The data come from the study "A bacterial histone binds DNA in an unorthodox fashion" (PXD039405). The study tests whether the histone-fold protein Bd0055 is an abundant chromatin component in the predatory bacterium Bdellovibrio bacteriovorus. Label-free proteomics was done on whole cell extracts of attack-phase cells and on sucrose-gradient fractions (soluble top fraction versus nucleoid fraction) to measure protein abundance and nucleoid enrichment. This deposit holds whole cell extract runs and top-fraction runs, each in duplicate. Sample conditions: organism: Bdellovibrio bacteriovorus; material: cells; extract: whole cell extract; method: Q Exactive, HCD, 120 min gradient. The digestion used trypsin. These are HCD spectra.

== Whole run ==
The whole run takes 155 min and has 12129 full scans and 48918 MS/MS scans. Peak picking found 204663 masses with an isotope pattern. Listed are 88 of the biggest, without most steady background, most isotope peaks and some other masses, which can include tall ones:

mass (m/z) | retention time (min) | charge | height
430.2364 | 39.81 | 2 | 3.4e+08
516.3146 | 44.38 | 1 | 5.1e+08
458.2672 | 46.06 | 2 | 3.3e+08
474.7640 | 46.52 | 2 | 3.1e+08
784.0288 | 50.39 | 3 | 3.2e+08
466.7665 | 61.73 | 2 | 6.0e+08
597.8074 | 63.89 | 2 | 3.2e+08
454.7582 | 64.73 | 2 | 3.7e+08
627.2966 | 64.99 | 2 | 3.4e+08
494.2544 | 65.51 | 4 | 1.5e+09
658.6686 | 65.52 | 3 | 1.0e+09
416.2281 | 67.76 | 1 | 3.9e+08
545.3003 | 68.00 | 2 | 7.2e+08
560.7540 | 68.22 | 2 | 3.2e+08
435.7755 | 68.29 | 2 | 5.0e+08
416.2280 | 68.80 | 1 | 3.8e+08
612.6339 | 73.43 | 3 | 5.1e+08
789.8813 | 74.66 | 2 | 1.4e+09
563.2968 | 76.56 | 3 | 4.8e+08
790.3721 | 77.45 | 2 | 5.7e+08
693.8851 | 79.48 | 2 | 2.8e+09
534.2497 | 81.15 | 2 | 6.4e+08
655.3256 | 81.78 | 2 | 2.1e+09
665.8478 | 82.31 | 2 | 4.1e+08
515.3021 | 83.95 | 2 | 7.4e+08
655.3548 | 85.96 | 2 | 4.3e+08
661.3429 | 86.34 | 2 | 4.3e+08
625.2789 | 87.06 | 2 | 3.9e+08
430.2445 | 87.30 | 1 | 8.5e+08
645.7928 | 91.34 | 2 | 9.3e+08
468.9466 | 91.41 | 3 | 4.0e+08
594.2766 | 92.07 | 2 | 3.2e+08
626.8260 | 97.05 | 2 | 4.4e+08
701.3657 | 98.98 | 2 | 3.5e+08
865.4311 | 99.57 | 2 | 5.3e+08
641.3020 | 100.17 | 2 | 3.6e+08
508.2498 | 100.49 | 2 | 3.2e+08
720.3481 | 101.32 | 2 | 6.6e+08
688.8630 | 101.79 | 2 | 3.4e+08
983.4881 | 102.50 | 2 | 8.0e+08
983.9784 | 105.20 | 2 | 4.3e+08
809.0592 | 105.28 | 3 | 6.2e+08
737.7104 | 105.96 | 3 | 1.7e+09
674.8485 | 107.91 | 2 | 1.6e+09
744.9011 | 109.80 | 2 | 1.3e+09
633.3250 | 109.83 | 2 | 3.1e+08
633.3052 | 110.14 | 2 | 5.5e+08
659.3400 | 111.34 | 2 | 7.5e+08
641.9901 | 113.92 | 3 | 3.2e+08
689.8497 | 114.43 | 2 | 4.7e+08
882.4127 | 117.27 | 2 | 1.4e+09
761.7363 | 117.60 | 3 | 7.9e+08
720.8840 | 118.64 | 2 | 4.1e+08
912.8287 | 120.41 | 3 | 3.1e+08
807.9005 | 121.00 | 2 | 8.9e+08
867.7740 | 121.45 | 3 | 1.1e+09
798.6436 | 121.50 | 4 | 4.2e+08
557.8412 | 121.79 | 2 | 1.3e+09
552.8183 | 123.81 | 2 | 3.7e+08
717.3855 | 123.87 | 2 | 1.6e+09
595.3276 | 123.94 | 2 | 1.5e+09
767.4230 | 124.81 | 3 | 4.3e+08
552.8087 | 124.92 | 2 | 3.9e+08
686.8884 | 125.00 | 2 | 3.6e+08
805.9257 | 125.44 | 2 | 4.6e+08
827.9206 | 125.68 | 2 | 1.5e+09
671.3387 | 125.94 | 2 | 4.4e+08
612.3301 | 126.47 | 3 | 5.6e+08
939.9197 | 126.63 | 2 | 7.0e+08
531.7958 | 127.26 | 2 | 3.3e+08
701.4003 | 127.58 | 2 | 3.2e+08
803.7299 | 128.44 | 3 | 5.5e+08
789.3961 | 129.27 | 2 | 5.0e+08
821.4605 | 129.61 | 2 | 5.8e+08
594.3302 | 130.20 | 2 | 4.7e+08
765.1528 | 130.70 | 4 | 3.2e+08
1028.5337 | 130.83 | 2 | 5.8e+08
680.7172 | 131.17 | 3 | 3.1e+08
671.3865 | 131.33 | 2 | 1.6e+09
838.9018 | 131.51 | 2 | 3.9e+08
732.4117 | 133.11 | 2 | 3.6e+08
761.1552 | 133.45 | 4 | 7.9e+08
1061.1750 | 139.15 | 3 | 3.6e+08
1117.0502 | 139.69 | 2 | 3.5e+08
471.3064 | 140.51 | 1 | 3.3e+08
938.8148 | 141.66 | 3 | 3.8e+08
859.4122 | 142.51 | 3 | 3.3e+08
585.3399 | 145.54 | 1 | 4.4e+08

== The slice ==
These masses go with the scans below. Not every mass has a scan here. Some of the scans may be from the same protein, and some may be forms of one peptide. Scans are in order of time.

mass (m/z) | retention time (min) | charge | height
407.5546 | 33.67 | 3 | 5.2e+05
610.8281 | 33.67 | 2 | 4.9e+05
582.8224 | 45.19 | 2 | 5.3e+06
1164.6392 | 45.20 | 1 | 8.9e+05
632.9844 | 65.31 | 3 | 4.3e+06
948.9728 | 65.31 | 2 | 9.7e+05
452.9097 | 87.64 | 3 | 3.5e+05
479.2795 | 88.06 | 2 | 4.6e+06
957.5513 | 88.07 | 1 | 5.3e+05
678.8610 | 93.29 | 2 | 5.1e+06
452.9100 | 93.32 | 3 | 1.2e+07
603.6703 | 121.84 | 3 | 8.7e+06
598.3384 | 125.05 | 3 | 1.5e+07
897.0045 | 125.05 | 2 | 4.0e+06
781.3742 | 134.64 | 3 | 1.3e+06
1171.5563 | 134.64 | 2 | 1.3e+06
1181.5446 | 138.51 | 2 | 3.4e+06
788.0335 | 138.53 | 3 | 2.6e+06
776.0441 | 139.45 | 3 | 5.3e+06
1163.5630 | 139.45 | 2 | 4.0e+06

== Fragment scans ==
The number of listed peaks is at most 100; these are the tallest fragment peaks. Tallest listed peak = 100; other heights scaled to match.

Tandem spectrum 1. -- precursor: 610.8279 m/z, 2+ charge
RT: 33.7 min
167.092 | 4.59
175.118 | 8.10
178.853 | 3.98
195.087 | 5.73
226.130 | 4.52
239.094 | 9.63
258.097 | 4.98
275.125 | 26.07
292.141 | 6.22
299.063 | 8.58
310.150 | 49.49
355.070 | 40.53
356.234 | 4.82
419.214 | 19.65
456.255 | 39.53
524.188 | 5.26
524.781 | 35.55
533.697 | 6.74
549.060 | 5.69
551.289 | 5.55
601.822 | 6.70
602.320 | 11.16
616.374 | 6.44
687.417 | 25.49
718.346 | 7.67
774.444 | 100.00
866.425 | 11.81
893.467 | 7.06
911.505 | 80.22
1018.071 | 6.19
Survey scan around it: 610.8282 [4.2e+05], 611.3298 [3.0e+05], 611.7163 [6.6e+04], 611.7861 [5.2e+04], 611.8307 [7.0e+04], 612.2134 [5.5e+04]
Assignments: y1 +R (175.118); y5 (616.374); y6 +A (687.417); y7 +S (774.444); y8 +H (911.505); y8 2+ (456.255); y9 2+ +H (524.781); b3 +TAH (310.150); b3-H2O (292.141); parent-H2O 2+ (601.822); HH internal (275.125)
Ranked matches:
1) TAHHSATLQVR (confidence 0.99)
From: Uncharacterized protein (Bd2852, Q6MJC8)

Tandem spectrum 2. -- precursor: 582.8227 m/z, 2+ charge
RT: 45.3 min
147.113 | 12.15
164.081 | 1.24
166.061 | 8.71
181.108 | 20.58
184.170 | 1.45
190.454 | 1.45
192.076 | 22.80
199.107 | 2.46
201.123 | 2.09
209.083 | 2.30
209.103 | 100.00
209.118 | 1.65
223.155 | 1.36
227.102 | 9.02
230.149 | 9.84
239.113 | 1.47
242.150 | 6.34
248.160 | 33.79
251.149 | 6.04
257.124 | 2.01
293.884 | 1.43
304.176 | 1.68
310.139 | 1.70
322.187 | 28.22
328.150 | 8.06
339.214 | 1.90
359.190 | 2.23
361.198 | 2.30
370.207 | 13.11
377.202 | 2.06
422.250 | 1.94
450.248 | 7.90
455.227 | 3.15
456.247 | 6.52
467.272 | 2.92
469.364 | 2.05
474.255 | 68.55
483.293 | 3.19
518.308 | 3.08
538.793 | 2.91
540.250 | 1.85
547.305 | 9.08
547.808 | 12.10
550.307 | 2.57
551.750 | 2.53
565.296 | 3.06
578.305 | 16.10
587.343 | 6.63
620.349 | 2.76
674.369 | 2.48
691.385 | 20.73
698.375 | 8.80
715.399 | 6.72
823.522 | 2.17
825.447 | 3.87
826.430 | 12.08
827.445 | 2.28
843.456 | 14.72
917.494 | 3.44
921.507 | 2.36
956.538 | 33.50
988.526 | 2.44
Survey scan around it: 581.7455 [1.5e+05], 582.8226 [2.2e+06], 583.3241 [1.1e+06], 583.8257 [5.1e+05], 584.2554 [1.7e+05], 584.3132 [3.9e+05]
Assignments: y1 +K (147.113); y2 +T (248.160); y3 +E (377.202); y4 +P (474.255); y5 +L (587.343); y6 +Q (715.399); y7 +Q (843.456); y8 +L (956.538); y9 2+ +H (547.305); b2 +AH (209.103); b3 +L (322.187); b4 +Q (450.248); b5 +Q (578.305); b6 +L (691.385); b8 +PE (917.494); y2-H2O (230.149); y3-H2O (359.190); y4-H2O (456.247); y6-NH3 (698.375); y7-H2O (825.447); y7-NH3 (826.430); y9-NH3 2+ (538.793); b3-H2O (304.176); b6-NH3 (674.369); a2 (181.108); a4 (422.250); a5 (550.307); PE-CO internal (199.107); HL-CO internal (223.155); PE internal (227.102); LQ internal (242.150); HL internal (251.149); QQ internal (257.124); PET-H2O internal (310.139); PET internal (328.150); LQQ internal (370.207); LQQL internal (483.293); y9 2+ isotope (547.808)
Ranked matches:
1) AHLQQLPETK (confidence 0.99)
From: Uncharacterized protein (Bd2852, Q6MJC8)

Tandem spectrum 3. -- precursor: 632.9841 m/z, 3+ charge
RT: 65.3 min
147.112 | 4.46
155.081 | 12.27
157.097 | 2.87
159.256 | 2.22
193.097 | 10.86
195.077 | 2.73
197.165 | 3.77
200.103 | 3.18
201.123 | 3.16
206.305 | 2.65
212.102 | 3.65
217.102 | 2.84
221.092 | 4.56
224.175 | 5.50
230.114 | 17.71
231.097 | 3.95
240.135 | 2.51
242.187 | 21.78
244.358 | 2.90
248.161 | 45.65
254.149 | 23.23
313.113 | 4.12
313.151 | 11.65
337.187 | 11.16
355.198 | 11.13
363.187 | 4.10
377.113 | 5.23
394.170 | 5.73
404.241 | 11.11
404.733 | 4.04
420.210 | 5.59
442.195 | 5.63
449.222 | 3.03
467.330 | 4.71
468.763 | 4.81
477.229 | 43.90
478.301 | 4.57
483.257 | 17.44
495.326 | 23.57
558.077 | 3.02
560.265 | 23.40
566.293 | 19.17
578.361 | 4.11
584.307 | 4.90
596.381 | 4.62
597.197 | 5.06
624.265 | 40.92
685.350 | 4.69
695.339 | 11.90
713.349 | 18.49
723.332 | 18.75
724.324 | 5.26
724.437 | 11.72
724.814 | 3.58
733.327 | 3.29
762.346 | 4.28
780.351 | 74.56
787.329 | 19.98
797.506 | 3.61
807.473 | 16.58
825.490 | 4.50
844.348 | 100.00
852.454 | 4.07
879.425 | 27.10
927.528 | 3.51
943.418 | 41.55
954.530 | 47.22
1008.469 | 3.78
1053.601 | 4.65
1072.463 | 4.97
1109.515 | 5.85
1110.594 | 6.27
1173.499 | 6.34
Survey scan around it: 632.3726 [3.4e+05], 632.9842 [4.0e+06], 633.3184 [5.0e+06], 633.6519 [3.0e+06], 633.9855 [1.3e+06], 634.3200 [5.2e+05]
Assignments: y1 +K (147.112); y2 +T (248.161); y3 +D (363.187); y4 +G (420.210); y5 +G (477.229); y6 +M(+15.99) (624.265); y7 +Y (787.329); y7 2+ (394.170); y8 +G (844.348); y9 +V (943.418); y10 +E (1072.463); y11 +T (1173.499); b2 +KL (242.187); b5 +PGV (495.326); b6 +T (596.381); b7 +Q (724.437); b8 +T (825.490); b9 +E (954.530); b10 +V (1053.601); y5-H2O 2+ (230.114); y6-CH4SO (560.265); y7-CH4SO (723.332); y8-CH4SO (780.351); y9-CH4SO (879.425); y10-CH4SO (1008.469); y11-CH4SO (1109.515); b2-H2O (224.175); b5-NH3 (478.301); b6-H2O (578.361); b8-H2O (807.473); b8-H2O 2+ (404.241); b8-NH3 2+ (404.733); b9-H2O 2+ (468.763); PG internal (155.081); GV internal (157.097); GY-CO internal (193.097); VT internal (201.123); GY internal (221.092); TE internal (231.097); PGV internal (254.149); PGVT internal (355.198); M(+15.99)GGD internal (377.113); PGVTQ internal (483.257); PGVTQT internal (584.307)
Ranked matches:
1) KLPGVTQTEVGYM(+15.99)GGDTK (confidence 0.99)
From: Peptide methionine sulfoxide reductase MsrA (msrA, Q6MP12)

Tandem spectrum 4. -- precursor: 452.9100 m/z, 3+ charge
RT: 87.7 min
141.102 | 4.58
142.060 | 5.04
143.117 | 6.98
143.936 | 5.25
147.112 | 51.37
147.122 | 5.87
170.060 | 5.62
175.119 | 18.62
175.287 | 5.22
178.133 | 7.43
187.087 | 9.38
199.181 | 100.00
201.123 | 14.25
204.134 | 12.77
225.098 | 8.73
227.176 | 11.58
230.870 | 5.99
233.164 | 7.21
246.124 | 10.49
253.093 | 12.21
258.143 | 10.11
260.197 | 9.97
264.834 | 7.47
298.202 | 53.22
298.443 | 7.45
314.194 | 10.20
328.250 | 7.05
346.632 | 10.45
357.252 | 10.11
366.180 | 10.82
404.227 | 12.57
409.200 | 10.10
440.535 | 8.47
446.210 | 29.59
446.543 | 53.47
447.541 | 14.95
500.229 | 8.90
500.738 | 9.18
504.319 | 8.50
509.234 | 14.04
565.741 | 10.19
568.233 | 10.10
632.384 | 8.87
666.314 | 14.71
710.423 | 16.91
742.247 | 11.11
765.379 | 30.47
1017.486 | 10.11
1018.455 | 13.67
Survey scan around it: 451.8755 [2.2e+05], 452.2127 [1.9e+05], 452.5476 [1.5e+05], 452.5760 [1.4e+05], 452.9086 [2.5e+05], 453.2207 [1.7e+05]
Assignments: y1 +K (147.112); y2 +G (204.134); y6 (666.314); y7 +V (765.379); y9 2+ +DH (509.234); b2 +LL (227.176); y9-H2O 2+ (500.229); a2 (199.181); IDH internal (366.180)
Ranked matches:
1) LLIDHVEEGFGK (confidence 0.98)
From: Uncharacterized protein (Bd2852, Q6MJC8)

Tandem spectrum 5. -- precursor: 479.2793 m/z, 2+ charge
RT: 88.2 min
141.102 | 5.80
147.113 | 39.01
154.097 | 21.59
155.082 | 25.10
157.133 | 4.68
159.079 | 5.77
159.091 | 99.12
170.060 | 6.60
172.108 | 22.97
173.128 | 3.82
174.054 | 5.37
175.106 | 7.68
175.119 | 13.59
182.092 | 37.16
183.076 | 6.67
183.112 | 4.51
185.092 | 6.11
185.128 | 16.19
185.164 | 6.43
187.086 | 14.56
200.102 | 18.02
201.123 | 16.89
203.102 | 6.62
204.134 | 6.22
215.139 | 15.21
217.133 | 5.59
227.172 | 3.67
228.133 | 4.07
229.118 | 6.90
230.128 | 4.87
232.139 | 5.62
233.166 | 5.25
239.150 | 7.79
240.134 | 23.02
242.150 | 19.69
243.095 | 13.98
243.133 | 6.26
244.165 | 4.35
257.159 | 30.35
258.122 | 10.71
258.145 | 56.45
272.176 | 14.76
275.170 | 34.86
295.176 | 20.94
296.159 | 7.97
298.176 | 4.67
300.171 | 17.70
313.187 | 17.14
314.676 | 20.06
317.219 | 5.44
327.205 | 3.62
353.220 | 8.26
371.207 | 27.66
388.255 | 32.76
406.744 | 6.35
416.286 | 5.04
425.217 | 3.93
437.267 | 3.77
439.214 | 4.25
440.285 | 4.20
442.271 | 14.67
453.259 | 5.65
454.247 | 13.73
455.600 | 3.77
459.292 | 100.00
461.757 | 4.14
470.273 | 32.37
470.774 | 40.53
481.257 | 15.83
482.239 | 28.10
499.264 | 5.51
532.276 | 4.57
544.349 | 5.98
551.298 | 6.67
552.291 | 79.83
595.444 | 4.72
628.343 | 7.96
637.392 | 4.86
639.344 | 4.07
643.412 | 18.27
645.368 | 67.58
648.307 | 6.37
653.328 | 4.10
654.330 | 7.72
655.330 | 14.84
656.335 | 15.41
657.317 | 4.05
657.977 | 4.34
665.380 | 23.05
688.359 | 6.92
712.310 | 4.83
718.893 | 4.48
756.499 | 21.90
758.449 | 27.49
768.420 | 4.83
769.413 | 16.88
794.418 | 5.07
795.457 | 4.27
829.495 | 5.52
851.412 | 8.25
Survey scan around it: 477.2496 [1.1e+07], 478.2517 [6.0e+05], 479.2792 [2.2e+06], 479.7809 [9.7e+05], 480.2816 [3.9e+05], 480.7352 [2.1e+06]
Assignments: y1 +K (147.113); y2 +Q (275.170); y3 +L (388.255); y4 +A (459.292); y5 +W (645.368); y6 +L (758.449); y7 +A (829.495); b2 +QA (200.102); b3 +L (313.187); b4 +W (499.264); y2-H2O (257.159); y2-NH3 (258.145); y4-NH3 (442.271); y5-NH3 (628.343); y5-NH3 2+ (314.676); b2-H2O (182.092); b2-NH3 (183.076); b3-H2O (295.176); b3-NH3 (296.159); b4-H2O (481.257); b4-NH3 (482.239); b5-H2O (552.291); b6-H2O (665.380); b7-NH3 (794.418); a2 (172.108); parent-H2O 2+ (470.273); AL-CO internal (157.133); AL internal (185.128); WA-CO internal (230.128); LQ internal (242.150); WA internal (258.122); LW-CO internal (272.176); LW internal (300.171); ALW internal (371.207); Imm-W (159.091)
Ranked matches:
1) QALWALQK (confidence 0.99)
From: Uncharacterized protein (Bd2852, Q6MJC8)

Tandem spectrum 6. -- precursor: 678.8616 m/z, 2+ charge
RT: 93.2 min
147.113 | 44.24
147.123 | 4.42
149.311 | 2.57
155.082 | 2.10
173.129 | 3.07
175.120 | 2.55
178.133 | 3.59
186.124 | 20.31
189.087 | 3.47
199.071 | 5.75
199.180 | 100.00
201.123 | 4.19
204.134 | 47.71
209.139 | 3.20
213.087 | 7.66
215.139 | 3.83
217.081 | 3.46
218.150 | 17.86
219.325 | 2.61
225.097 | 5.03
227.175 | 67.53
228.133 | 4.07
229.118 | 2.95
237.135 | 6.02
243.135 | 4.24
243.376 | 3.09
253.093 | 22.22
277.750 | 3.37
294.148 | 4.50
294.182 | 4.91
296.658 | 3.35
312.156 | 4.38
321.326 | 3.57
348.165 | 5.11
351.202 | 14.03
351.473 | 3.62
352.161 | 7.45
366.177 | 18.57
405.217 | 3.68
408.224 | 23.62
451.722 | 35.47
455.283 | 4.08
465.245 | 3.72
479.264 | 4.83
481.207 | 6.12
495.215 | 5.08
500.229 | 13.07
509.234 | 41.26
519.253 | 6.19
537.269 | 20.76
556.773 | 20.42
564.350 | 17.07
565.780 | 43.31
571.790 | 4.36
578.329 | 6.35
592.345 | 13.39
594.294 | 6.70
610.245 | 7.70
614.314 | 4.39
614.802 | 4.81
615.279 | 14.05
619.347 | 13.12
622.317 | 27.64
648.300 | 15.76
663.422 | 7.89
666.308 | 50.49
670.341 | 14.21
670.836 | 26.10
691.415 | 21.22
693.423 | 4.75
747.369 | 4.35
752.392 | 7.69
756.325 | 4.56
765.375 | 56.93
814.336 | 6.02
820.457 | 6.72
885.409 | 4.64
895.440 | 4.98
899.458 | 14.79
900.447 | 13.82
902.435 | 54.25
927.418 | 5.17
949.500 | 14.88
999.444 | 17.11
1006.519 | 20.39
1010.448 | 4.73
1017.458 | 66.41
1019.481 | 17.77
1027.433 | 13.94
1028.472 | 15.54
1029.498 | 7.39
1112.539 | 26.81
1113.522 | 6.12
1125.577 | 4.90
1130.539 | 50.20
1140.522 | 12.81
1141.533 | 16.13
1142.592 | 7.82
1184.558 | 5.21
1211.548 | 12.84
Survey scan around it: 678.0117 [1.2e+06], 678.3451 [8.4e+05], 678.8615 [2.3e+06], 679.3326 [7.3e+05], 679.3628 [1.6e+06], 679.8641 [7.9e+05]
The same neutral mass as scan 4, at another charge, but 6 min later. The peaks in common include scan 4's b2, y1, y2, y6, y7 and y9 2+.
Assignments: y1 +K (147.113); y2 +G (204.134); y3 +F (351.202); y4 +G (408.224); y5 +E (537.269); y6 +E (666.308); y7 +V (765.375); y8 +H (902.435); y8 2+ (451.722); y9 +D (1017.458); y9 2+ (509.234); y10 +I (1130.539); y10 2+ (565.780); y11 2+ +L (622.317); b2 +LL (227.175); b4 +ID (455.283); b5 +H (592.345); b6 +V (691.415); b7 +E (820.457); b8 +E (949.500); b9 +G (1006.519); y2-H2O (186.124); y5-H2O (519.253); y6-H2O (648.300); y7-H2O (747.369); y8-NH3 (885.409); y9-H2O (999.444); y9-H2O 2+ (500.229); y10-H2O (1112.539); y10-NH3 (1113.522); y10-H2O 2+ (556.773); a2 (199.180); a5 (564.350); a6 (663.422); parent-NH3 2+ (670.341); ID-CO internal (201.123); HV-CO internal (209.139); DH-CO internal (225.097); ID internal (229.118); HV internal (237.135); DH internal (253.093); DHV internal (352.161); IDH internal (366.177); IDHV internal (465.245); LIDH internal (479.264); DHVE internal (481.207); HVEE internal (495.215)
Ranked matches:
1) LLIDHVEEGFGK (confidence 0.99)
From: Uncharacterized protein (Bd2852, Q6MJC8)

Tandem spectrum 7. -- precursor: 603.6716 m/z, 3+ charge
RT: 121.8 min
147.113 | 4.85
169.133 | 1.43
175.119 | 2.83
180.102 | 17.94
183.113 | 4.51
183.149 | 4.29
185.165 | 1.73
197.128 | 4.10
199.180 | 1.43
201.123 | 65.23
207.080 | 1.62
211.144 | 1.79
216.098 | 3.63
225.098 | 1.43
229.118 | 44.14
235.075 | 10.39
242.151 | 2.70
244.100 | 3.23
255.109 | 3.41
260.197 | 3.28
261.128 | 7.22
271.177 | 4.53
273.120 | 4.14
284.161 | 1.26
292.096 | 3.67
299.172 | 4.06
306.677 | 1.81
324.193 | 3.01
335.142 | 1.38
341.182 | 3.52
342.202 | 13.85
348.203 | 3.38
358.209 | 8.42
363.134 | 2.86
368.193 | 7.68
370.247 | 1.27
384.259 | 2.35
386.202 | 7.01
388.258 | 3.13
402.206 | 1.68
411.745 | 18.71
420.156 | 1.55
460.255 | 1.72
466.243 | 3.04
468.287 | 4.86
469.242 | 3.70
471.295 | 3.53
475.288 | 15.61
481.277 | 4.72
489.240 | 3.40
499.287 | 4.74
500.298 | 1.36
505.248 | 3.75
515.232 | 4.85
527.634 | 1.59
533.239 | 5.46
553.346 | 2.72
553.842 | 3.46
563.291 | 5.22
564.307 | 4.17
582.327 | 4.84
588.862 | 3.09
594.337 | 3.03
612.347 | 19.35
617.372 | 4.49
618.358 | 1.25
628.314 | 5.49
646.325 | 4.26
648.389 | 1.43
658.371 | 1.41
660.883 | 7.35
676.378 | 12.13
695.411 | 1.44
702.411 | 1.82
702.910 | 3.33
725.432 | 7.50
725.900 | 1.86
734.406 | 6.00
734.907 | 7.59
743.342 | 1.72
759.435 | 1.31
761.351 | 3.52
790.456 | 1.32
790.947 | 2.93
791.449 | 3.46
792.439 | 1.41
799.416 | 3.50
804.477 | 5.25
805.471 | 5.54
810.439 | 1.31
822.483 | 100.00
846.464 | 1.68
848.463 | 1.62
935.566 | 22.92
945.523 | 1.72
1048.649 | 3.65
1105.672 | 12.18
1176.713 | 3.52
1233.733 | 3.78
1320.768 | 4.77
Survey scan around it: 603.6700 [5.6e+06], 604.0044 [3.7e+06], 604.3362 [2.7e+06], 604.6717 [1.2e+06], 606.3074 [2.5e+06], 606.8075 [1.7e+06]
Assignments: y1 +K (147.113); y2 +L (260.197); y3 +Q (388.258); y4 +S (475.288); y5 +H (612.347); y5 2+ (306.677); y6 +L (725.432); y7 +P (822.483); y7 2+ (411.745); y8 +L (935.566); y8 2+ (468.287); y9 +L (1048.649); y10 +G (1105.672); y10 2+ (553.346); y11 +A (1176.713); y11 2+ (588.862); y12 +G (1233.733); y12 2+ (617.372); y13 +S (1320.768); y13 2+ (660.883); y14 2+ +M(+15.99) (734.406); y15 2+ +L (790.947); y15 3+ (527.634); b2 +DL (229.118); b3 +L (342.202); b4 +M(+15.99) (489.240); b8 (761.351); y3-H2O (370.247); y5-H2O (594.337); y7-H2O (804.477); b3-H2O (324.193); b8-H2O (743.342); b9-CH4SO (810.439); a2 (201.123); LP-CO internal (183.149); M(+15.99)S-CO internal (207.080); LP internal (211.144); SQ internal (216.098); HS internal (225.098); M(+15.99)S internal (235.075); QL internal (242.151); LM(+15.99) internal (261.128); SGAG internal (273.120); M(+15.99)SG internal (292.096); GAGL internal (299.172); PLH internal (348.203); M(+15.99)SGA internal (363.134); LHSQ internal (466.243); PLHSQ internal (563.291); PLHSQL internal (676.378); y10 2+ isotope (553.842); y14 2+ isotope (734.907); y15 2+ isotope (791.449)
Ranked matches:
1) DLLM(+15.99)SGAGLLPLHSQLK (confidence 0.99)
From: Uncharacterized protein (Bd2852, Q6MJC8)

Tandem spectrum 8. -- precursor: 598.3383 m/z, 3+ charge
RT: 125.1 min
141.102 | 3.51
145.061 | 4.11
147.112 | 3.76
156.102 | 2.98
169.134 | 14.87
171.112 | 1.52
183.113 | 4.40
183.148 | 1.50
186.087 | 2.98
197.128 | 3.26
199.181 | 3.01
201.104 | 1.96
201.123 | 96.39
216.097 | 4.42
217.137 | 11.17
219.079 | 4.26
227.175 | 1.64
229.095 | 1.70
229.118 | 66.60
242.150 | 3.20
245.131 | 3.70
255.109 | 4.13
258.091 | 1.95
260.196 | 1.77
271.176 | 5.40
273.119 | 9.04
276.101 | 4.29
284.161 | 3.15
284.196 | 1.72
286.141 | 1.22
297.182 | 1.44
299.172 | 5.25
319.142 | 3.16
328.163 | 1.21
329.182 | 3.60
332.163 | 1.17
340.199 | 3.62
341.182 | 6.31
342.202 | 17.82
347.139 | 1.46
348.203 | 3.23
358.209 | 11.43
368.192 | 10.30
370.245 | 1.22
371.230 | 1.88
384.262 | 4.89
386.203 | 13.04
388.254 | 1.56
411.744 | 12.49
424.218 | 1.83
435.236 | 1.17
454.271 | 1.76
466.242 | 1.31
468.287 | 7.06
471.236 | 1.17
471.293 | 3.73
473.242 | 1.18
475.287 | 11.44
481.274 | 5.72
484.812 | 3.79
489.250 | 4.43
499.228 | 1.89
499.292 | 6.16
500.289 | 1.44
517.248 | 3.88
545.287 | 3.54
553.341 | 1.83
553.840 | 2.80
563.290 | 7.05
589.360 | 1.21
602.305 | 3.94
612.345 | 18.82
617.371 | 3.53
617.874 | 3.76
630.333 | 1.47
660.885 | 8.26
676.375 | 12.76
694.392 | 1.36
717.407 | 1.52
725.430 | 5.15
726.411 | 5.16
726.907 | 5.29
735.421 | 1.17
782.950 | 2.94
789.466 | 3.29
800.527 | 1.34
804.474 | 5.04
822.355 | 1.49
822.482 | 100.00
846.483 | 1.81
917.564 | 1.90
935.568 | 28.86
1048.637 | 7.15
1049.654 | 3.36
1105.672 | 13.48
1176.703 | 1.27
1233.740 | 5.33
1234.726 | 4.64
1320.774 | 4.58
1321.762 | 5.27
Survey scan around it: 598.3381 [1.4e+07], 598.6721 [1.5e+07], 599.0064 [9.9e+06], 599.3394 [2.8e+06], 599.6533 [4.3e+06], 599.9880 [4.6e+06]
Compared with scan 7, this peptide measures about 16.00 Da lighter. Shared peaks include scan 7's y9, y10, y10 2+, y11, y12, y12 2+, y13 and y13 2+. Moved by the same mass, divided by the ion's charge: that scan's b4 to 473.242, y14 2+ to 726.411, y15 2+ to 782.950.
Assignments: y1 +K (147.112); y2 +L (260.196); y3 +Q (388.254); y4 +S (475.287); y5 +H (612.345); y6 +L (725.430); y7 +P (822.482); y7 2+ (411.744); y8 +L (935.568); y8 2+ (468.287); y9 +L (1048.637); y10 +G (1105.672); y10 2+ (553.341); y11 +A (1176.703); y12 +G (1233.740); y12 2+ (617.371); y13 +S (1320.774); y13 2+ (660.885); y14 2+ +M (726.411); y15 2+ +L (782.950); b2 +DL (229.118); b3 +L (342.202); b4 +M (473.242); y3-H2O (370.245); y3-NH3 (371.230); y7-H2O (804.474); y8-H2O (917.564); y14-H2O 2+ (717.407); a2 (201.123); SG internal (145.061); GL internal (171.112); GAG internal (186.087); LL-CO internal (199.181); SQ internal (216.097); LM-CO internal (217.137); MS internal (219.079); LL internal (227.175); QL internal (242.150); LM internal (245.131); MSG-H2O internal (258.091); SGAG internal (273.119); MSG internal (276.101); GLL internal (284.196); GAGL internal (299.172); SQL internal (329.182); LMS internal (332.163); MSGA internal (347.139); PLH internal (348.203); PLHS internal (435.236); LHSQ internal (466.242); PLHSQ internal (563.290); PLHSQL internal (676.375); y12 2+ isotope (617.874); y14 2+ isotope (726.907)
Ranked matches:
1) DLLMSGAGLLPLHSQLK (confidence 0.99)
From: Uncharacterized protein (Bd2852, Q6MJC8)

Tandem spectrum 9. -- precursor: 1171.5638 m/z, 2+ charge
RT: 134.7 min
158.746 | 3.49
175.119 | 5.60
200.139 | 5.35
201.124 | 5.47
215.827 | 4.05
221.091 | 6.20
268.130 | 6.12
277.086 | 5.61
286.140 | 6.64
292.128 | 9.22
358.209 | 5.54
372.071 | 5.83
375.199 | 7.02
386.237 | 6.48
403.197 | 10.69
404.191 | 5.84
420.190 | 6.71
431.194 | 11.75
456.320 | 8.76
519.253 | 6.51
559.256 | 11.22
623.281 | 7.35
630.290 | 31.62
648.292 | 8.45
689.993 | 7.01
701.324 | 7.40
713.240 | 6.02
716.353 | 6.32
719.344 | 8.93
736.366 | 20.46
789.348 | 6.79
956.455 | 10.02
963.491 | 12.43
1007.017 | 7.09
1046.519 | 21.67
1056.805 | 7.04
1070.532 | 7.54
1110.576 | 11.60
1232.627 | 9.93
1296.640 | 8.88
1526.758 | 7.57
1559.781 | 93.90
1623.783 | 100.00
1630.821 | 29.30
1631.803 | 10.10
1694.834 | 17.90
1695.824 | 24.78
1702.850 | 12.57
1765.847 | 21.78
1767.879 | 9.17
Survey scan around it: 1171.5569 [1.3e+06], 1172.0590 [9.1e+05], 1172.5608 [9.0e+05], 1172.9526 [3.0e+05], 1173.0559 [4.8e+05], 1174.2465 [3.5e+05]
Assignments: y1 +R (175.119); y3 +AE (375.199); y5 +M(+15.99)T (623.281); y6 +L (736.366); y8 +QV (963.491); y9 +F (1110.576); y10 +W (1296.640); y13 +PTE (1623.783); y14 +A (1694.834); y15 +A (1765.847); b3 +EVG (286.140); b6 +YQA (648.292); b7 +A (719.344); y13-CH4SO (1559.781); y14-CH4SO (1630.821); b3-H2O (268.130); b4-H2O (431.194); b5-H2O (559.256); b6-H2O (630.290); b7-H2O (701.324); a2 (201.124); GY internal (221.091); YQ internal (292.128); GYQA internal (420.190); y14 isotope (1695.824)
Ranked matches:
1) EVGYQAAPTEWFQVLM(+15.99)TAER (confidence 0.99)
From: Uncharacterized protein (Bd2852, Q6MJC8)

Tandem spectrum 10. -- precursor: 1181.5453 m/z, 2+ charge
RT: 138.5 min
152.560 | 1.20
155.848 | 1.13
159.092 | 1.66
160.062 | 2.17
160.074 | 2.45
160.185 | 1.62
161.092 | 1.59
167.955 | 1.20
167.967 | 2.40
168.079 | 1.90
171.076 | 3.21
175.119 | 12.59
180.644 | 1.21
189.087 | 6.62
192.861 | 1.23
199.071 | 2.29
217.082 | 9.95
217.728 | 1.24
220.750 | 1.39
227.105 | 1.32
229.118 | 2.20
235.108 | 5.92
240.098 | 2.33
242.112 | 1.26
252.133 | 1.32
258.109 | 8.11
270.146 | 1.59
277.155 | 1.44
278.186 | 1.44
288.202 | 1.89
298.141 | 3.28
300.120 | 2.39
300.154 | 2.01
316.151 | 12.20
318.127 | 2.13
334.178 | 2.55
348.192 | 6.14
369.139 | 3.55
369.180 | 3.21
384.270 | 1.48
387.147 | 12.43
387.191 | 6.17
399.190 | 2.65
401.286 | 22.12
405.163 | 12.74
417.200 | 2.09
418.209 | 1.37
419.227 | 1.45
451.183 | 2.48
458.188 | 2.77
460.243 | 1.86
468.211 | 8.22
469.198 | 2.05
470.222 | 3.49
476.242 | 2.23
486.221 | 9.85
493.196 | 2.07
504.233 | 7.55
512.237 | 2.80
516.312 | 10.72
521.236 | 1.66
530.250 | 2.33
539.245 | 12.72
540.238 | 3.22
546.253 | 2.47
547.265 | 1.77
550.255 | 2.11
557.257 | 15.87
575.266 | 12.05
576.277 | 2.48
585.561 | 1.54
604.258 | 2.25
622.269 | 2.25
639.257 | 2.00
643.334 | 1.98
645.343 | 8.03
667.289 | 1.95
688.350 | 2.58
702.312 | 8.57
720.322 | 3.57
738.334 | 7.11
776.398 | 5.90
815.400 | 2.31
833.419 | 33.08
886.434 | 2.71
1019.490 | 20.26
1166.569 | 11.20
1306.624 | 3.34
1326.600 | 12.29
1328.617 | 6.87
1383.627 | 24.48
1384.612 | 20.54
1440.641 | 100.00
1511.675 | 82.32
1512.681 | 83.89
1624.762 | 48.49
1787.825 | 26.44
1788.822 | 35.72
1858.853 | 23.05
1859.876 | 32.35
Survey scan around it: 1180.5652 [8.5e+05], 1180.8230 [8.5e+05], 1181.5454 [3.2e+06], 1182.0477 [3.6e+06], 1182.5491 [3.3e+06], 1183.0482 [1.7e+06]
Assignments: y1 +R (175.119); y2 +L (288.202); y3 +L (401.286); y4 +D (516.312); y6 +ME (776.398); y7 +G (833.419); y8 +W (1019.490); y9 +F (1166.569); y10 +C(+57.02) (1326.600); y11 +G (1383.627); y12 +G (1440.641); y13 +A (1511.675); y14 +L (1624.762); y15 +Y (1787.825); y16 +A (1858.853); b2 +ST (189.087); b4 +SE (405.163); b5 +V (504.233); b6 +A (575.266); b7 +Y (738.334); y7-H2O (815.400); b2-H2O (171.076); b3-H2O (258.109); b4-H2O (387.147); b5-H2O (486.221); b6-H2O (557.257); b7-H2O (720.322); a2 (161.092); SE-H2O internal (199.071); SE internal (217.082); EV internal (229.118); AY internal (235.108); YL internal (277.155); SEV-H2O internal (298.141); TSE-H2O internal (300.120); EVA internal (300.154); SEV internal (316.151); TSE internal (318.127); VAY internal (334.178); AYL internal (348.192); TSEV internal (417.200); AYLA internal (419.227); Imm-W (159.092); y13 isotope (1512.681); y15 isotope (1788.822)
Ranked matches:
1) STSEVAYLAGGC(+57.02)FWGMEDLLR (confidence 0.99)
From: Peptide methionine sulfoxide reductase MsrA (msrA, Q6MP12)

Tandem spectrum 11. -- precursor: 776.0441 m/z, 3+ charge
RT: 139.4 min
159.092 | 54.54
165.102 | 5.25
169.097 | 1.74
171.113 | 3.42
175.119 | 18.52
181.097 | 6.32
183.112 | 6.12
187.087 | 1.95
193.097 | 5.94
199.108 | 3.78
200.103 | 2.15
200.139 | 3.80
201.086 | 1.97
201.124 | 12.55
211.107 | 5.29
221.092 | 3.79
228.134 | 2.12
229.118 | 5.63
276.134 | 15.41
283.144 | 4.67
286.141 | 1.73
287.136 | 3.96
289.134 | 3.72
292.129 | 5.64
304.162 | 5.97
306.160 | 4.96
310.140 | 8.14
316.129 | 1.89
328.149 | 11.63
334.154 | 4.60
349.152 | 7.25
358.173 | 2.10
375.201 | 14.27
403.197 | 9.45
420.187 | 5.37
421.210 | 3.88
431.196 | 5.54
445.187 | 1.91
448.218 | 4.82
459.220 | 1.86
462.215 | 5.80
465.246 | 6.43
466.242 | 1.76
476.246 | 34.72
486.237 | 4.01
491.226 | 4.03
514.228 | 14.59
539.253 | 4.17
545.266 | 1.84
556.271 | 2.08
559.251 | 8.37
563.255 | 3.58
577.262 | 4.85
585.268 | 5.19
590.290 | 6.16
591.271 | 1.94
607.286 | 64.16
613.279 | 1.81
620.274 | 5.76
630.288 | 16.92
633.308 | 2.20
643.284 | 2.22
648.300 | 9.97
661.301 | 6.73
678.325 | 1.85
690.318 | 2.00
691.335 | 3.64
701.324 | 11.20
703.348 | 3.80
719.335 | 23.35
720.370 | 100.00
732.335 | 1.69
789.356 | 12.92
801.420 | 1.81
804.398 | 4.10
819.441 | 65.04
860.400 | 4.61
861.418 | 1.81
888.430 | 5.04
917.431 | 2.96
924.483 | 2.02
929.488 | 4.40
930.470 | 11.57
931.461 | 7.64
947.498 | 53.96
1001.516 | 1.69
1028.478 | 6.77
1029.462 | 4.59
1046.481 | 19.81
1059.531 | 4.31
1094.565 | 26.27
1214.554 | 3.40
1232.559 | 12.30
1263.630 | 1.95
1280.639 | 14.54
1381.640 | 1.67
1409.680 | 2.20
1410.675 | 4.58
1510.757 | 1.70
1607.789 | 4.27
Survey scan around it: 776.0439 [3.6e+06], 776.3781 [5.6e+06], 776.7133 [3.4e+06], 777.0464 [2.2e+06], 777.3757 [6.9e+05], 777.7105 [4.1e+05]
Compared with scan 9, the neutral mass is about 16.00 Da lighter. Shared peaks include scan 9's b3, b6, b7, y1 and y3. Moved by the same mass: scan 9's y5 to 607.286, y6 to 720.370, y8 to 947.498, y9 to 1094.565, y10 to 1280.639.
Assignments: y1 +R (175.119); y2 +E (304.162); y3 +A (375.201); y4 +T (476.246); y5 +M (607.286); y6 +L (720.370); y7 +V (819.441); y8 +Q (947.498); y9 +F (1094.565); y10 +W (1280.639); y11 +E (1409.680); y13 +PT (1607.789); y13 2+ (804.398); b2 +EV (229.118); b3 +G (286.141); b5 +YQ (577.262); b6 +A (648.300); b7 +A (719.335); b9 +PT (917.431); b10 +E (1046.481); b11 +W (1232.559); y2-NH3 (287.136); y3-NH3 (358.173); y4-NH3 (459.220); y6-NH3 (703.348); y8-H2O (929.488); y8-NH3 (930.470); y8-H2O 2+ (465.246); y10-NH3 (1263.630); b2-H2O (211.107); b4-H2O (431.196); b5-H2O (559.251); b6-H2O (630.288); b7-H2O (701.324); b10-H2O (1028.478); b10-NH3 (1029.462); b11-H2O (1214.554); a2 (201.124); AP internal (169.097); PT-CO internal (171.113); PT-H2O internal (181.097); GY-CO internal (193.097); PT internal (199.108); QA internal (200.103); QV-CO internal (200.139); AE internal (201.086); GY internal (221.092); QV internal (228.134); FQ internal (276.134); YQ internal (292.129); WF-CO internal (306.160); PTE-H2O internal (310.140); EW internal (316.129); PTE internal (328.149); WF internal (334.154); GYQ internal (349.152); GYQA internal (420.187); VGYQ internal (448.218); WFQ internal (462.215); PTEW internal (514.228); PTEWF internal (661.301); PTEWFQ internal (789.356); Imm-W (159.092)
Ranked matches:
1) EVGYQAAPTEWFQVLMTAER (confidence 0.99)
From: Uncharacterized protein (Bd2852, Q6MJC8)

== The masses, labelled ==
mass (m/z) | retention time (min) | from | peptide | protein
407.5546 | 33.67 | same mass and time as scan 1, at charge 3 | TAHHSATLQVR | Uncharacterized protein (Q6MJC8)
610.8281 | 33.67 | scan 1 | TAHHSATLQVR | Uncharacterized protein (Q6MJC8)
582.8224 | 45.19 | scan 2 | AHLQQLPETK | Uncharacterized protein (Q6MJC8)
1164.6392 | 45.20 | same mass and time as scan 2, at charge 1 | AHLQQLPETK | Uncharacterized protein (Q6MJC8)
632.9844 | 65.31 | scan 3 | KLPGVTQTEVGYM(+15.99)GGDTK | msrA
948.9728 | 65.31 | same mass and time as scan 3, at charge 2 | KLPGVTQTEVGYM(+15.99)GGDTK | msrA
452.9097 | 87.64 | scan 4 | LLIDHVEEGFGK | Uncharacterized protein (Q6MJC8)
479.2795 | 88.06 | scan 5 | QALWALQK | Uncharacterized protein (Q6MJC8)
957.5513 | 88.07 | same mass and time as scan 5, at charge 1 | QALWALQK | Uncharacterized protein (Q6MJC8)
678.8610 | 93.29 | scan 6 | LLIDHVEEGFGK | Uncharacterized protein (Q6MJC8)
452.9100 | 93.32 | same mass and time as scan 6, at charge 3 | LLIDHVEEGFGK | Uncharacterized protein (Q6MJC8)
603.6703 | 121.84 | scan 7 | DLLM(+15.99)SGAGLLPLHSQLK | Uncharacterized protein (Q6MJC8)
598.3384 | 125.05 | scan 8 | DLLMSGAGLLPLHSQLK | Uncharacterized protein (Q6MJC8)
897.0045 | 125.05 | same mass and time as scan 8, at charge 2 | DLLMSGAGLLPLHSQLK | Uncharacterized protein (Q6MJC8)
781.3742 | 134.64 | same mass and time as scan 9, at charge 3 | EVGYQAAPTEWFQVLM(+15.99)TAER | Uncharacterized protein (Q6MJC8)
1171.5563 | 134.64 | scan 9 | EVGYQAAPTEWFQVLM(+15.99)TAER | Uncharacterized protein (Q6MJC8)
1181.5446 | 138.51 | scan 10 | STSEVAYLAGGC(+57.02)FWGMEDLLR | msrA
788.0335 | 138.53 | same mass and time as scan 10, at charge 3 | STSEVAYLAGGC(+57.02)FWGMEDLLR | msrA
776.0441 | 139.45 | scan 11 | EVGYQAAPTEWFQVLMTAER | Uncharacterized protein (Q6MJC8)
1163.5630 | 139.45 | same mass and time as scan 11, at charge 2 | EVGYQAAPTEWFQVLMTAER | Uncharacterized protein (Q6MJC8)

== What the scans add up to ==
- Scans 1, 2, 4, 5, 6, 7, 8, 9 and 11: 6 peptides of Uncharacterized protein (Bd2852, Q6MJC8). These scans cover residues 4-22, 35-54, 92-103 and 107-133 of its 159 residues.
- Scans 3 and 10: 2 peptides of Peptide methionine sulfoxide reductase MsrA (msrA, Q6MP12). These scans cover residues 34-72 of its 200 residues.